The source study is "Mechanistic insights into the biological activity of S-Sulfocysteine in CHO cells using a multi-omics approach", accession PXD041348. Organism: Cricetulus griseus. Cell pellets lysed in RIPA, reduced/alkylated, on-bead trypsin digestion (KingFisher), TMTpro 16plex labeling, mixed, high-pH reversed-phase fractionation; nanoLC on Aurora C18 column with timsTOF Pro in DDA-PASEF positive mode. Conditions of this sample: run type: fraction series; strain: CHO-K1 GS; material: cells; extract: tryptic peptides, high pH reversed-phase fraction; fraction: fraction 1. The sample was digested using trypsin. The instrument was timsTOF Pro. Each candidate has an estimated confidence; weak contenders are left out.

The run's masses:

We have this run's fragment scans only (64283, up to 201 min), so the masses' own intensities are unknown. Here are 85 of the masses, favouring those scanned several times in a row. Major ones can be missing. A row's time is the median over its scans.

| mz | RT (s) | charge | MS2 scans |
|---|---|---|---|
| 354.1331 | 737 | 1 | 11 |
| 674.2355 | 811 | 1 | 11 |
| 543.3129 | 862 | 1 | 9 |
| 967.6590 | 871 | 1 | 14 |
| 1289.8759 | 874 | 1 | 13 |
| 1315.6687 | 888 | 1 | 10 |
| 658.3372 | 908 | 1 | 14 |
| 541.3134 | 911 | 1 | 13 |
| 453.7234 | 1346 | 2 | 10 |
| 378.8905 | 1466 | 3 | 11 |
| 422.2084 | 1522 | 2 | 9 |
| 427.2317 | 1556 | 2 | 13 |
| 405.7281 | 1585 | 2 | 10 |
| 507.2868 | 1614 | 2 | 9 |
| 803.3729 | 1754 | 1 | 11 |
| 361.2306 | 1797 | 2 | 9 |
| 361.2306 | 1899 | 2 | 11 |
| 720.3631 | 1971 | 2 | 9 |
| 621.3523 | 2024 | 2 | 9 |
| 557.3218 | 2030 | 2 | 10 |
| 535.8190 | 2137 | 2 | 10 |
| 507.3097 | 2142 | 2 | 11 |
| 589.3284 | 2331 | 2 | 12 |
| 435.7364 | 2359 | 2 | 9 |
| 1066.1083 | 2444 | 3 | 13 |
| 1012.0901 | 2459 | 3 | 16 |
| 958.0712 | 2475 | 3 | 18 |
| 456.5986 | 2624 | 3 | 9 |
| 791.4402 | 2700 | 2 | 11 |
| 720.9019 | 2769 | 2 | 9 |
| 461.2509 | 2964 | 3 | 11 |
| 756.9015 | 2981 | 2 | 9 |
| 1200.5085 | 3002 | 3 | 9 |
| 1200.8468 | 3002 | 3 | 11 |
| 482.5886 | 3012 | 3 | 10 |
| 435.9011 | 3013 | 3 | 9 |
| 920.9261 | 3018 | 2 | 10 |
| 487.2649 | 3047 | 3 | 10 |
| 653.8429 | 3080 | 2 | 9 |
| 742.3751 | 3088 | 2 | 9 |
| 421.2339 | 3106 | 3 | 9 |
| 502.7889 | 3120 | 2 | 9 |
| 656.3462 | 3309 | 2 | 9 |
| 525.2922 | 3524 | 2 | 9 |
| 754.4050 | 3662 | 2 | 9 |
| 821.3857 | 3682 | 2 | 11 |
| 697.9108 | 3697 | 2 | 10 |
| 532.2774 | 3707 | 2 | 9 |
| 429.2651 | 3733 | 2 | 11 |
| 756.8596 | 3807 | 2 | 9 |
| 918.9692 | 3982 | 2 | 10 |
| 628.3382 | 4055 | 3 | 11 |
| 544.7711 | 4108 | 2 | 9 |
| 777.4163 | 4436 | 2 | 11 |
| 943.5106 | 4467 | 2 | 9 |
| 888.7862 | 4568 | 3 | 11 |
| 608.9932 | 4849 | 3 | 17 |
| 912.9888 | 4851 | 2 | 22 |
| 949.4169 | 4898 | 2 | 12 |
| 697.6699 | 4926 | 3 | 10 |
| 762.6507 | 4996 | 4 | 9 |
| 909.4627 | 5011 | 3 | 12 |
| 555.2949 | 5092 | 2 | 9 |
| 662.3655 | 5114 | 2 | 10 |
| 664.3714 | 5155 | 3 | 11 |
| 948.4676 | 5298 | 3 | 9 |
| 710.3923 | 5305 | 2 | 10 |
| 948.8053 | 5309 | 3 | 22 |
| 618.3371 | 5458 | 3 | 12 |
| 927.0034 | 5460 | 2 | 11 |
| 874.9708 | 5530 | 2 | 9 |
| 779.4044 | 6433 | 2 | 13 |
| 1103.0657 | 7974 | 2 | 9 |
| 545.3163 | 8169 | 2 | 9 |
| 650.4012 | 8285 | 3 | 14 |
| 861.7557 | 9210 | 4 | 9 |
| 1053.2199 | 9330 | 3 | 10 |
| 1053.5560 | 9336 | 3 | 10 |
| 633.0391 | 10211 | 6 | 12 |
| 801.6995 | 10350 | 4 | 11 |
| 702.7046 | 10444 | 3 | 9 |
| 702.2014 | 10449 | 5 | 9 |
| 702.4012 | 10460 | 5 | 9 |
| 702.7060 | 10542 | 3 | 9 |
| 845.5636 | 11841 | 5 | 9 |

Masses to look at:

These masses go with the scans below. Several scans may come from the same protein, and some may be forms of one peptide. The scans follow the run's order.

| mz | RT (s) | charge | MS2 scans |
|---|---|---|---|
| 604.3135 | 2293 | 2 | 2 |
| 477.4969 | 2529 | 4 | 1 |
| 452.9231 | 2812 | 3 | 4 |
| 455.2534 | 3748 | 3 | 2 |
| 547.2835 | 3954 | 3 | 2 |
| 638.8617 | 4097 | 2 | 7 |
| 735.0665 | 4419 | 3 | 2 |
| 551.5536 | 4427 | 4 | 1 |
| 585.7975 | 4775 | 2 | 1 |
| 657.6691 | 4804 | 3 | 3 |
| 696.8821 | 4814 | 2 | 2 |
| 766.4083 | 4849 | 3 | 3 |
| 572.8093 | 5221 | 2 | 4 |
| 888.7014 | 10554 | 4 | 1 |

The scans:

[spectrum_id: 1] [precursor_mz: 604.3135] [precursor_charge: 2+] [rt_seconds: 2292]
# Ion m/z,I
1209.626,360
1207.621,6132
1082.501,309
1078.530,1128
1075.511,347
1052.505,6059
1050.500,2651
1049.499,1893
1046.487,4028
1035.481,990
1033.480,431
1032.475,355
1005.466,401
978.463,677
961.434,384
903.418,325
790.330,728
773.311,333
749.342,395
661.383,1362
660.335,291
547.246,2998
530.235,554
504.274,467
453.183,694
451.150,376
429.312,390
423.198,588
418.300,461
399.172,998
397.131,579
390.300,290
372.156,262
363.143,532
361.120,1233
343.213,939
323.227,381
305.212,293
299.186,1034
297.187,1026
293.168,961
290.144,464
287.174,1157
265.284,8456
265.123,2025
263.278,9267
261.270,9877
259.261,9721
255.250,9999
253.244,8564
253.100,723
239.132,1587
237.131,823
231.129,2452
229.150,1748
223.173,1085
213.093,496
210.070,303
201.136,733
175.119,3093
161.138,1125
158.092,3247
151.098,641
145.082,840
Peptide candidates: {"[TMTpro]-IQDQEDR": "90%"}
Source protein: Coronin (H671_7g18649, A0A061HW82)
What each peak is: y1 +R 175.12 | y2 +D 290.14 | y4 +QE 547.25 | y6 +QD 790.33 | b1 +[TMTpro]-I 418.30 | b3 +QD 661.38 | y1-NH3 158.09 | y4-H2O²⁺ 265.12 | y6-NH3 773.31 | a1 390.30 | parent 1207.62 | whole tag 305.21

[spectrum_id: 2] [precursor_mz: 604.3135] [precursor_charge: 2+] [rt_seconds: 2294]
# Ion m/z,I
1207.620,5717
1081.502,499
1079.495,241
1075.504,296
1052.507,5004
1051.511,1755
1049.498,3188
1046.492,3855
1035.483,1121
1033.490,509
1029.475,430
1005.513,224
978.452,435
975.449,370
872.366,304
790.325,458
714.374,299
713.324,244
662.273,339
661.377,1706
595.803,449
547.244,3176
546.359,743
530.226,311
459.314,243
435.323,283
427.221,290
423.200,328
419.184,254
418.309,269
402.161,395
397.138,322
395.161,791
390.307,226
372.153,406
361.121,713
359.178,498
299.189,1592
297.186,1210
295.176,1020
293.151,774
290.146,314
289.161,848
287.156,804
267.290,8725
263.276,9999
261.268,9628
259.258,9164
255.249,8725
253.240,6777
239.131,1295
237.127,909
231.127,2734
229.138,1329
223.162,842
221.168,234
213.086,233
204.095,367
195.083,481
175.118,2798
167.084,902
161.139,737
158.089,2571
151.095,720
Same precursor as scan 1 and at about the same time. Recurring here: scan 1's b3, y1, y2, y4 and y6.
Peptide candidates: {"[TMTpro]-IQDQEDR": "90%"}
Source protein: Coronin (H671_7g18649, A0A061HW82)
What each peak is: y1 +R 175.12 | y2 +D 290.15 | y3 +E 419.18 | y4 +Q 547.24 | y5 +D 662.27 | y6 +Q 790.33 | b2 +[TMTpro]-IQ 546.36 | b3 +D 661.38 | b6 +QED 1033.49 | y1-NH3 158.09 | y3-NH3 402.16 | y4-NH3 530.23 | a1 390.31 | a6 1005.51 | parent-NH3²⁺ 595.80 | parent 1207.62

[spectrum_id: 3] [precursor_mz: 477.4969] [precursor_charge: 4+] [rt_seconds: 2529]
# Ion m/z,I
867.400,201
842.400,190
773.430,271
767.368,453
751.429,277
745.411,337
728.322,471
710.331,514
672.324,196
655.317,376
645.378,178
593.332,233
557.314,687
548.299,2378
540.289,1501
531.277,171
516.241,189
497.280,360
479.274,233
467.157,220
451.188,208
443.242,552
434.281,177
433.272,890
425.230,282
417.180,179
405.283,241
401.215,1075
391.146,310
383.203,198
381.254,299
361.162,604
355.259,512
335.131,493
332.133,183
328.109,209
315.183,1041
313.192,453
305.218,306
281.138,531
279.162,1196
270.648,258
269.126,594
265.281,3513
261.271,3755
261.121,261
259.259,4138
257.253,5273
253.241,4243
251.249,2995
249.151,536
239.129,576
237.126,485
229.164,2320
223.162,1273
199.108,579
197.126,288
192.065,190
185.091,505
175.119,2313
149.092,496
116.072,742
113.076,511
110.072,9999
Peptide candidates: {"[TMTpro]-QDPQLHPDDPERR": "90%"}
Source protein: Large ribosomal subunit protein bL28m (Mrpl28, G3HBS6)
What each peak is: y1 +R 175.12 | y4 +PER 557.31 | y4²⁺ 279.16 | b1 +[TMTpro]-Q 433.27 | b2 +D 548.30 | y4-NH3 540.29 | y4-NH3²⁺ 270.65 | y5-NH3 655.32 | y7-NH3 867.40 | b2-NH3 531.28 | int PER 383.20 | Imm-H 110.07

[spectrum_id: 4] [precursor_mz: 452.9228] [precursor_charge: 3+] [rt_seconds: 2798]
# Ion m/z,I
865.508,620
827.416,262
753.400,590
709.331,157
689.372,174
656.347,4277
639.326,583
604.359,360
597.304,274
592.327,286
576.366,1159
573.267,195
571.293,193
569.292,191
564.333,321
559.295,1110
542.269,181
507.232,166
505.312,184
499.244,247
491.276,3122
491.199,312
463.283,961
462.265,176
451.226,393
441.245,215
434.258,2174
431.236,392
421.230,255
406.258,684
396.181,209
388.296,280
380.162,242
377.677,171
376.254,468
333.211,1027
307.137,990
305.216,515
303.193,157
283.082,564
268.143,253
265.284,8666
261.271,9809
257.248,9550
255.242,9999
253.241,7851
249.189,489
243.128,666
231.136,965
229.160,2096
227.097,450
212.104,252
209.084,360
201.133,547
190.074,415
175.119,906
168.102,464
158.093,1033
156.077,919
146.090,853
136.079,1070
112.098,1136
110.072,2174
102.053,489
Peptide candidates: {"[TMTpro]-EGIPPQQQR": "99%"}
Source protein: Ubiquitin-like protein NEDD8 (Nedd8, G3HDD4)
What each peak is: y1 +R 175.12 | y3 +QQ 431.24 | y4 +Q 559.30 | y5 +P 656.35 | y6 +P 753.40 | b1 +[TMTpro]-E 434.26 | b2 +G 491.28 | b3 +I 604.36 | y1-NH3 158.09 | y4-NH3 542.27 | y5-NH3 639.33 | a1 406.26 | a2 463.28 | a3 576.37 | whole tag 305.22

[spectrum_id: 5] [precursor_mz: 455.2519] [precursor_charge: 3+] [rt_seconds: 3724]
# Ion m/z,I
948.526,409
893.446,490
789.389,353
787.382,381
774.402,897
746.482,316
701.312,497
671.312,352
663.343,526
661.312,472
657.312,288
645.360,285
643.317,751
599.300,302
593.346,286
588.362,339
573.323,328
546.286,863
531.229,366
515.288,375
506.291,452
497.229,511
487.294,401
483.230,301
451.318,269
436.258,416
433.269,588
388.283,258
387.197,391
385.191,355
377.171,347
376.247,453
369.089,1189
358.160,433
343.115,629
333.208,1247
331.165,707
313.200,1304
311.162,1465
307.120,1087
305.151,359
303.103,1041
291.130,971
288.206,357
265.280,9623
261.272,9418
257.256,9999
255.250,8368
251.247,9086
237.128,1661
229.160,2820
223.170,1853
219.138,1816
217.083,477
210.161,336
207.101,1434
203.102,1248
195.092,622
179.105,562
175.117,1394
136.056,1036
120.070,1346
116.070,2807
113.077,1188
Peptide candidates: {"[TMTpro]-ERLDEELR": "90%"}
Source protein: Coronin (H671_7g18649, A0A061HW82)
What each peak is: y1 +R 175.12 | y2 +L 288.21 | y4 +EE 546.29 | y5 +D 661.31 | y5²⁺ 331.17 | y6 +L 774.40 | y5-H2O 643.32 | b2-NH3 573.32

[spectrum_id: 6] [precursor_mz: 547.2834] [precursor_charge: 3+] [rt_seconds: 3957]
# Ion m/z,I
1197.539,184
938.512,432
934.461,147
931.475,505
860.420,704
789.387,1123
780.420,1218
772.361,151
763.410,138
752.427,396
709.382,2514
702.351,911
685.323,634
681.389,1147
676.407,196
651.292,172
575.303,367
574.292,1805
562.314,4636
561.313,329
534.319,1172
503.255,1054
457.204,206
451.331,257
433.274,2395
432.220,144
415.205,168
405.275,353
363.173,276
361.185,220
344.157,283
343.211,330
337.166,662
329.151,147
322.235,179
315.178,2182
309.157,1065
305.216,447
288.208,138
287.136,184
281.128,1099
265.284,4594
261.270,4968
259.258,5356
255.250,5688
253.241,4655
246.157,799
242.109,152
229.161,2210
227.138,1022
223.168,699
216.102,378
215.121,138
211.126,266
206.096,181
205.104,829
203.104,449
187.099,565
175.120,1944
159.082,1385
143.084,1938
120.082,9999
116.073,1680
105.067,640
Peptide candidates: {"[TMTpro]-QEFAASQAAADAR": "99%"}
Source protein: Coronin (H671_7g18649, A0A061HW82)
What each peak is: y1 +R 175.12 | y2 +A 246.16 | y3 +D 361.19 | y4 +A 432.22 | y5 +A 503.26 | y6 +A 574.29 | y7 +Q 702.35 | y8 +S 789.39 | y9 +A 860.42 | y10 +A 931.48 | b1 +[TMTpro]-Q 433.27 | b2 +E 562.31 | b3 +F 709.38 | b4 +A 780.42 | y3-NH3 344.16 | y7-NH3 685.32 | y8-NH3 772.36 | a1 405.28 | a2 534.32 | a3 681.39 | a4 752.43 | int ASQ 287.14 | Imm-F 120.08 | whole tag 305.22

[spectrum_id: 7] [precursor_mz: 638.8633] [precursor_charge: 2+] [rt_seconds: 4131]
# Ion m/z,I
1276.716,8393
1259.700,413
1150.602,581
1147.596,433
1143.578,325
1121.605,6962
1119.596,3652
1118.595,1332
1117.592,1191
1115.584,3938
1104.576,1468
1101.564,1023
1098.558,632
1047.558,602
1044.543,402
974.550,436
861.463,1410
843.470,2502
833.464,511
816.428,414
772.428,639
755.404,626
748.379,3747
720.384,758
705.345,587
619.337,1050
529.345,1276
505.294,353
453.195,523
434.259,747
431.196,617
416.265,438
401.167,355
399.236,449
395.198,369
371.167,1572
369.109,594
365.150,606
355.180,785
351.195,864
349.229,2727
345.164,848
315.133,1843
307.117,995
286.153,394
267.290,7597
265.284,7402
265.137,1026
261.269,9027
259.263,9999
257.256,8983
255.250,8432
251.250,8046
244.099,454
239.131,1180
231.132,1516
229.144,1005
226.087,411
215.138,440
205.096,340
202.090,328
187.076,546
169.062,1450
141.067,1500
Peptide candidates: {"[TMTpro]-EANEILQR": "90%"}
Source protein: Inosine-5'-monophosphate dehydrogenase 2 (IMPDH2, P12269)
What each peak is: y3 +LQR 416.27 | y4 +I 529.35 | y6 +NE 772.43 | y7 +A 843.47 | b1 +[TMTpro]-E 434.26 | b2 +A 505.29 | b3 +N 619.34 | b4 +E 748.38 | b5 +I 861.46 | b6 +L 974.55 | y2-NH3 286.15 | y3-NH3 399.24 | y6-NH3 755.40 | a4 720.38 | a5 833.46 | parent 1276.72

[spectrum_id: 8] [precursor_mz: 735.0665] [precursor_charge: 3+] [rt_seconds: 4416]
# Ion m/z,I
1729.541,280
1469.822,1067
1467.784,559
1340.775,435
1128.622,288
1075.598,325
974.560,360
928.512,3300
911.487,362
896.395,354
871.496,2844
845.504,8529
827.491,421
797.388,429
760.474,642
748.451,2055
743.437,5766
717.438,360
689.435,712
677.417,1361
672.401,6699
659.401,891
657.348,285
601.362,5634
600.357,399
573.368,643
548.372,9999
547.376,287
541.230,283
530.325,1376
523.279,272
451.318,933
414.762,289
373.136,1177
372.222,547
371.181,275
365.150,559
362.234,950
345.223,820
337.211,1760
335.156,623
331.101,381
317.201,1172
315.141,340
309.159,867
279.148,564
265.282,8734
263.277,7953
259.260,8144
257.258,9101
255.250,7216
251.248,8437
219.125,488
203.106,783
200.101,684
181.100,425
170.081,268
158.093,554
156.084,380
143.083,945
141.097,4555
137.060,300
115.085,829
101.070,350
Peptide candidates: {"[TMTpro]-GPAAAAQGEATEPAEPK[TMTpro]": "99%"}
Source protein: Ubiquilin-2 isoform X2 (Ubqln2, A0A9J7GK18)
What each peak is: y1 +K[TMTpro] 451.32 | y2 +P 548.37 | y3 +E 677.42 | y4 +A 748.45 | y5 +P 845.50 | y6 +E 974.56 | y7 +T 1075.60 | b1 +[TMTpro]-G 362.23 | b3 +PA 530.33 | b4 +A 601.36 | b5 +A 672.40 | b6 +A 743.44 | b7 +Q 871.50 | b8 +G 928.51 | y3-H2O 659.40 | y5-H2O 827.49 | y8-H2O 1128.62 | b8-NH3 911.49 | a4 573.37 | int AA-CO 115.09 | int AA 143.08 | int AQ 200.10 | Imm-Q 101.07

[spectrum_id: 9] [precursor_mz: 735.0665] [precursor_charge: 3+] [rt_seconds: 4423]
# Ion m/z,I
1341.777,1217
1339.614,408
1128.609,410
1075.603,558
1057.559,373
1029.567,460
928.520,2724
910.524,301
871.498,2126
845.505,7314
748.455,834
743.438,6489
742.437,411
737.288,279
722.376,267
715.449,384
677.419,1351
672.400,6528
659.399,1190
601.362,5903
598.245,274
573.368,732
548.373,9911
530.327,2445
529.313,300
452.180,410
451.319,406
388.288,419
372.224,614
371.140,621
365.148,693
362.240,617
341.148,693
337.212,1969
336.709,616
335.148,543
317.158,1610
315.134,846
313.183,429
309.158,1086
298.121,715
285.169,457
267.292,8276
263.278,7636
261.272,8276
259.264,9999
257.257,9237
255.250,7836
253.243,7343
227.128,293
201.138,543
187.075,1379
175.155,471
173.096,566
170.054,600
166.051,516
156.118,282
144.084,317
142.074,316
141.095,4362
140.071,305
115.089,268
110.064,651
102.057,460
The same precursor as scan 8 and at about the same time. Recurring here: scan 8's b7, b8, y1, y2, y3, y4, y5 and y7.
Peptide candidates: {"[TMTpro]-GPAAAAQGEATEPAEPK[TMTpro]": "99%"}
Source protein: Ubiquilin-2 isoform X2 (Ubqln2, A0A9J7GK18)
What each peak is: y1 +K[TMTpro] 451.32 | y2 +P 548.37 | y3 +E 677.42 | y4 +A 748.46 | y5 +P 845.51 | y7 +TE 1075.60 | b1 +[TMTpro]-G 362.24 | b3 +PA 530.33 | b4 +A 601.36 | b5 +A 672.40 | b6 +A 743.44 | b7 +Q 871.50 | b8 +G 928.52 | b9 +E 1057.56 | b10 +A 1128.61 | y3-H2O 659.40 | y11-NH3²⁺ 722.38 | b8-H2O 910.52 | a4 573.37 | a6 715.45 | a9 1029.57

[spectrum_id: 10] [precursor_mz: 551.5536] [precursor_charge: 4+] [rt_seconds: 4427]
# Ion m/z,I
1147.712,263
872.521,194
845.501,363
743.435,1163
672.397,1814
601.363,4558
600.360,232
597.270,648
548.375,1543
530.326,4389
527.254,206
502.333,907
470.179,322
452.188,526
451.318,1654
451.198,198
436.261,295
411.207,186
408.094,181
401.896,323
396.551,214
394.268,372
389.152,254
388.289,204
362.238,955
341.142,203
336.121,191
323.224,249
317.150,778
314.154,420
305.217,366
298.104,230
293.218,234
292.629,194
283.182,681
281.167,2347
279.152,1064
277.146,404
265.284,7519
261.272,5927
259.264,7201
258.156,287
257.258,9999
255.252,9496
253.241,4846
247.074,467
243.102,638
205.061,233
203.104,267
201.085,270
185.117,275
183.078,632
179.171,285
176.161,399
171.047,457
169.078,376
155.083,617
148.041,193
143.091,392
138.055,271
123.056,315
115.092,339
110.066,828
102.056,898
Same neutral mass as scan 8, in a different charge state and at about the same time. Recurring here: that scan's b1, b3, b4, b5, b6, y1, y2 and y5.
Peptide candidates: {"[TMTpro]-GPAAAAQGEATEPAEPK[TMTpro]": "99%"}
Source protein: Ubiquilin-2 isoform X2 (Ubqln2, A0A9J7GK18)
What each peak is: y1 +K[TMTpro] 451.32 | y2 +P 548.38 | y5 +PAE 845.50 | b1 +[TMTpro]-G 362.24 | b3 +PA 530.33 | b4 +A 601.36 | b5 +A 672.40 | b6 +A 743.44 | a3 502.33 | Imm-E 102.06

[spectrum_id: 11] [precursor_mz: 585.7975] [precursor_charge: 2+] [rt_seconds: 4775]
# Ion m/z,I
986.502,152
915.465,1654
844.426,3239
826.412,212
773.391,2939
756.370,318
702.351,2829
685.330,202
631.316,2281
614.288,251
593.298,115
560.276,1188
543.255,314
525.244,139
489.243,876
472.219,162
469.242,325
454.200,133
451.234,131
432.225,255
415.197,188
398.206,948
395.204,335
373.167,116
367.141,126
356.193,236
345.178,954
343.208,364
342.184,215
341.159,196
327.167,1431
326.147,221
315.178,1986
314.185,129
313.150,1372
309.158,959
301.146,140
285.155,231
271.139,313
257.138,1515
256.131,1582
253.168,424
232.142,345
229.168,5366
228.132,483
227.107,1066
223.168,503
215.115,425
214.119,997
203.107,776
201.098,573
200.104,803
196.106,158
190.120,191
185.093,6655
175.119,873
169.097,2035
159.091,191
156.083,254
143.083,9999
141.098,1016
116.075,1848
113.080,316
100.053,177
Peptide candidates: {"[Acetyl]-AAAAAAAAAGAEGR": "99%"}
Source protein: RING-type E3 ubiquitin transferase (Znf598, A0A8C2MQG2)
What each peak is: y1 +R 175.12 | y2 +G 232.14 | y4 +AE 432.23 | y5 +G 489.24 | y6 +A 560.28 | y7 +A 631.32 | y8 +A 702.35 | y9 +A 773.39 | y10 +A 844.43 | y11 +A 915.47 | y12 +A 986.50 | b2 +[Acetyl]-AA 185.09 | b3 +A 256.13 | b4 +A 327.17 | b5 +A 398.21 | b6 +A 469.24 | y2-NH3 215.12 | y4-NH3 415.20 | y5-NH3 472.22 | y6-NH3 543.26 | y7-NH3 614.29 | y8-NH3 685.33 | y9-NH3 756.37 | y10-H2O 826.41 | b4-H2O 309.16 | b6-H2O 451.23 | b8-H2O 593.30 | a3 228.13 | int AA 143.08 | int AAG 200.10 | int AAA 214.12 | int AAAG 271.14 | int AAAA 285.16

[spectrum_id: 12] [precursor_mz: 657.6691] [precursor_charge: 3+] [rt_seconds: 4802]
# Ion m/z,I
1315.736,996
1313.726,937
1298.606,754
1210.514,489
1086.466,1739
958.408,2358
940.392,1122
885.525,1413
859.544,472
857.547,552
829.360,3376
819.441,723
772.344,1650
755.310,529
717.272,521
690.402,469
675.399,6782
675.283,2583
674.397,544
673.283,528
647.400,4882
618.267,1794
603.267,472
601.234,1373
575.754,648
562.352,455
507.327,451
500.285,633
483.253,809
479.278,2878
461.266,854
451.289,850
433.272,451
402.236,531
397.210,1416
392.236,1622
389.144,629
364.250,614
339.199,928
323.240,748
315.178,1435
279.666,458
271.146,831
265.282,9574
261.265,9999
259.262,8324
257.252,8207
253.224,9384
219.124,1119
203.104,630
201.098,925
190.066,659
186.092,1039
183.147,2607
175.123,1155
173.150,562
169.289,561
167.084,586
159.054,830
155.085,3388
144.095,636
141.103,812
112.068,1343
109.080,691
Peptide candidates: {"[TMTpro]-SSPVPLQEGPGPEGC[Carbamidomethyl]R": "99%"}
Source protein: Coronin (H671_7g18649, A0A061HW82)
What each peak is: y5 618.27 | y6 +G 675.28 | y7 +P 772.34 | y8 +G 829.36 | y9 +E 958.41 | y10 +Q 1086.47 | b2 +[TMTpro]-SS 479.28 | b4 +PV 675.40 | b6 +PL 885.53 | y5-NH3 601.23 | y7-NH3 755.31 | y9-H2O 940.39 | b2-H2O 461.27 | a1 364.25 | a2 451.29 | a4 647.40

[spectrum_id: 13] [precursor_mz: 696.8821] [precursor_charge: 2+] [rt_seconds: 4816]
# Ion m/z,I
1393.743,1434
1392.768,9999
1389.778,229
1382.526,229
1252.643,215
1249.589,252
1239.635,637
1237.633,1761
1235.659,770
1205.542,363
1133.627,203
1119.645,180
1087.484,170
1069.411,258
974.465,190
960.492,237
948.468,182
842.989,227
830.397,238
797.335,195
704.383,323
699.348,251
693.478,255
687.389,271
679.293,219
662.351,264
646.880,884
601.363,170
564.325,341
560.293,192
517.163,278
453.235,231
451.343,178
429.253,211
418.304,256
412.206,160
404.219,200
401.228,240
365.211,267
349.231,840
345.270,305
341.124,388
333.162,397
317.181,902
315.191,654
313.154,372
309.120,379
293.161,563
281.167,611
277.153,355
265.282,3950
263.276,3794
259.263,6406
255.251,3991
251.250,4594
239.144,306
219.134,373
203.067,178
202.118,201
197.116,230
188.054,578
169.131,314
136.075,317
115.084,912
Peptide candidates: no peptide assigned

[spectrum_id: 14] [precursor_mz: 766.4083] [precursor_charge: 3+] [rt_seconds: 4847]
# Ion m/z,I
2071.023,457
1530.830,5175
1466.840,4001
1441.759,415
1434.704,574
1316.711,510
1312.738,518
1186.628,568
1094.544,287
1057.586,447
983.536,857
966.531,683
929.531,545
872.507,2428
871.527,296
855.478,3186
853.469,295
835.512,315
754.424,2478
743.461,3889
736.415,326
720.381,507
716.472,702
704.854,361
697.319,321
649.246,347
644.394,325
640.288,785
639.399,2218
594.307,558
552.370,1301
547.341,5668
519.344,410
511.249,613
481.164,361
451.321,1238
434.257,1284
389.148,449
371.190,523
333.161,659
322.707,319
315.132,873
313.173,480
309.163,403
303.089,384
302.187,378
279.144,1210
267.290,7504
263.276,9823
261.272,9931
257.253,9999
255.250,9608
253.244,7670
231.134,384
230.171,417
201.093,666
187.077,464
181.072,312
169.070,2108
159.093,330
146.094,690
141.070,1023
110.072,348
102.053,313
Peptide candidates: {"[TMTpro]-EIPVEGQEQQTDSTK[TMTpro]": "99%"}
Source protein: Ras GTPase-activating protein nGAP-like protein (H671_5g15045, A0A061HYI1)
What each peak is: y1 +K[TMTpro] 451.32 | y2 +T 552.37 | y3 +S 639.40 | y4 +D 754.42 | y5 +T 855.48 | y6 +Q 983.54 | b1 +[TMTpro]-E 434.26 | b2 +I 547.34 | b3 +P 644.39 | b4 +V 743.46 | b5 +E 872.51 | b6 +G 929.53 | b7 +Q 1057.59 | b8 +E 1186.63 | y4-H2O 736.42 | y10-NH3²⁺ 704.85 | a2 519.34 | int EGQ 315.13 | int PVEGQ 511.25

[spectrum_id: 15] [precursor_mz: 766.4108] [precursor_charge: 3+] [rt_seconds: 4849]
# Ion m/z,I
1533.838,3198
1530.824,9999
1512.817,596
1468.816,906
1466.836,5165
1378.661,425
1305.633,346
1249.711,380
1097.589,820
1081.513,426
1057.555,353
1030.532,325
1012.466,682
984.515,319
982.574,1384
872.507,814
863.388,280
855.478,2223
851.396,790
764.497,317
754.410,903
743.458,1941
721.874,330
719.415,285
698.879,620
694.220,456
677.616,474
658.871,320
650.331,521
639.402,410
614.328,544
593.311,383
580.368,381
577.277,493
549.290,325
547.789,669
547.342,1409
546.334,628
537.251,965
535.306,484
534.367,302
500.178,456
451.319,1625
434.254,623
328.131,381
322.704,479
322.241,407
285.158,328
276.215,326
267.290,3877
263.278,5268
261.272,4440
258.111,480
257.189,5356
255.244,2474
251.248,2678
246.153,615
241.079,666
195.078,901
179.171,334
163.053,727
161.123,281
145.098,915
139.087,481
The same precursor as scan 14 and at about the same time. The peaks in common include that scan's b1, b2, b4, b5, y1, y3 and y5.
Peptide candidates: {"[TMTpro]-EIPVEGQEQQTDSTK[TMTpro]": "90%"}
Source protein: Ras GTPase-activating protein nGAP-like protein (H671_5g15045, A0A061HYI1)
What each peak is: y1 +K[TMTpro] 451.32 | y3 +ST 639.40 | y5 +TD 855.48 | b1 +[TMTpro]-E 434.25 | b2 +I 547.34 | b4 +PV 743.46 | b5 +E 872.51 | y2-H2O 534.37 | y7-NH3²⁺ 547.79

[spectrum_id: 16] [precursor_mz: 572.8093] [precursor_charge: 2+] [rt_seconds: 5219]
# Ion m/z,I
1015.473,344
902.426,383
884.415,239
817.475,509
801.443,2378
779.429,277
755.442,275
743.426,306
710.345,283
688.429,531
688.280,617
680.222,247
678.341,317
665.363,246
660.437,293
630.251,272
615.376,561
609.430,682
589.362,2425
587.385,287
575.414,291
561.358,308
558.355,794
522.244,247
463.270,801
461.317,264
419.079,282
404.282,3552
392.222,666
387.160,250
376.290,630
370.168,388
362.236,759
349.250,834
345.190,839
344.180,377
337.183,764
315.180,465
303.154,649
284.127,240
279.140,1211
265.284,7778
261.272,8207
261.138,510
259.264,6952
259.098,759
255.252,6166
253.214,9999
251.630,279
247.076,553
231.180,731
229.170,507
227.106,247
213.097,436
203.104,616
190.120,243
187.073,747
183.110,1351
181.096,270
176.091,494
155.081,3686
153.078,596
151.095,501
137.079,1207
Peptide candidates: {"[TMTpro]-VPGGEGPEV": "35%"}
Source protein: U6 snRNA-associated Sm-like protein LSm5 (Lsm5, A0A8C2M8J4), if the peptide is right
What each peak is: y3 +PEV 344.18 | b1 +[TMTpro]-V 404.28 | b3 +PG 558.36 | b4 +G 615.38 | b6 +EG 801.44 | a1 376.29 | a4 587.39

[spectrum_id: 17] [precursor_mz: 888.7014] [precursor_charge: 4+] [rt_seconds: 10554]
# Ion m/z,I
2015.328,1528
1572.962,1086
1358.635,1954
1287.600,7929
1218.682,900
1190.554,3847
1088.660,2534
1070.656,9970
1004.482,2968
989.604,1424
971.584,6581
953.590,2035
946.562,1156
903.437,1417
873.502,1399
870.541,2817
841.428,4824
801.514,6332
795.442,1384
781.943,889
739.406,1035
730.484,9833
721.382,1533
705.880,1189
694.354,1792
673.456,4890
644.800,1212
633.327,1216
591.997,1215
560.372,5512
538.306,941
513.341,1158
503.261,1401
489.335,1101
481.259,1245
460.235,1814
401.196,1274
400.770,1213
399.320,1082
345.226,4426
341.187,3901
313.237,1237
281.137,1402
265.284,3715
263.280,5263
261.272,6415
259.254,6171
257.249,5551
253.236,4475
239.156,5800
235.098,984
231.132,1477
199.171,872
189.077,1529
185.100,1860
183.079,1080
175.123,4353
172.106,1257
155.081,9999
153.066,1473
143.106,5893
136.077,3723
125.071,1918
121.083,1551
Peptide candidates: {"[TMTpro]-ALALGASTVMMGSLLAATTEAPGEYFFSDGIR": "90%"}
Source protein: Inosine-5'-monophosphate dehydrogenase 2 (IMPDH2, P12269)
What each peak is: y3 +GIR 345.23 | y6 +FSD 694.35 | y7 +F 841.43 | y8 +Y 1004.48 | y10 +GE 1190.55 | y11 +P 1287.60 | y12 +A 1358.64 | b2 +[TMTpro]-AL 489.34 | b3 +A 560.37 | b4 +L 673.46 | b5 +G 730.48 | b6 +A 801.51 | b8 +ST 989.60 | b9 +V 1088.66 | b7-H2O 870.54 | b8-H2O 971.58 | b9-H2O 1070.66 | int PG 155.08 | Imm-Y 136.08

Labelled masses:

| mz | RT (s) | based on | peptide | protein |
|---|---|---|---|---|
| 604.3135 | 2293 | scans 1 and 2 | [TMTpro]-IQDQEDR | Coronin (A0A061HW82) |
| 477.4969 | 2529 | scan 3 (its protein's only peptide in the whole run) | [TMTpro]-QDPQLHPDDPERR | Mrpl28 (rests on one peptide) |
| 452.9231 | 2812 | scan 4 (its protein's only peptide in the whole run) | [TMTpro]-EGIPPQQQR | Nedd8 (rests on one peptide) |
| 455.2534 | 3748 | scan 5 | [TMTpro]-ERLDEELR | Coronin (A0A061HW82) |
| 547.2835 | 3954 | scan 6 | [TMTpro]-QEFAASQAAADAR | Coronin (A0A061HW82) |
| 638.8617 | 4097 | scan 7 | [TMTpro]-EANEILQR | IMPDH2 |
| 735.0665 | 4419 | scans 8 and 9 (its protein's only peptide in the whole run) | [TMTpro]-GPAAAAQGEATEPAEPK[TMTpro] | Ubqln2 (rests on one peptide) |
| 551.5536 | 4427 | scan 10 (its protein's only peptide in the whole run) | [TMTpro]-GPAAAAQGEATEPAEPK[TMTpro] | Ubqln2 (rests on one peptide) |
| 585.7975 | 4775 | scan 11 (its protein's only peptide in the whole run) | [Acetyl]-AAAAAAAAAGAEGR | Znf598 (rests on one peptide) |
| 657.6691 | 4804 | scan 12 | [TMTpro]-SSPVPLQEGPGPEGC[Carbamidomethyl]R | Coronin (A0A061HW82) |
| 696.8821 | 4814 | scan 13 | unlabelled | - |
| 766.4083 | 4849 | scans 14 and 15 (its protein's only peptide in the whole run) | [TMTpro]-EIPVEGQEQQTDSTK[TMTpro] | Ras GTPase-activating protein nGAP-like protein (A0A061HYI1) (rests on one peptide) |
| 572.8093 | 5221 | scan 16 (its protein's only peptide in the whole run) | [TMTpro]-VPGGEGPEV (only a guess) | Lsm5, if the peptide is right (rests on one peptide) |
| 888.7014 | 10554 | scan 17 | [TMTpro]-ALALGASTVMMGSLLAATTEAPGEYFFSDGIR | IMPDH2 |

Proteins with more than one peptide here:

- Scans 1, 2, 5, 6 and 12: 4 peptides of Coronin (H671_7g18649, A0A061HW82). These scans cover residues 687-702, 968-980 and 1045-1059 of its 1067 residues.
- Scans 7 and 17: 2 peptides of Inosine-5'-monophosphate dehydrogenase 2 (IMPDH2, P12269). These scans cover residues 196-203 and 376-407 of its 514 residues.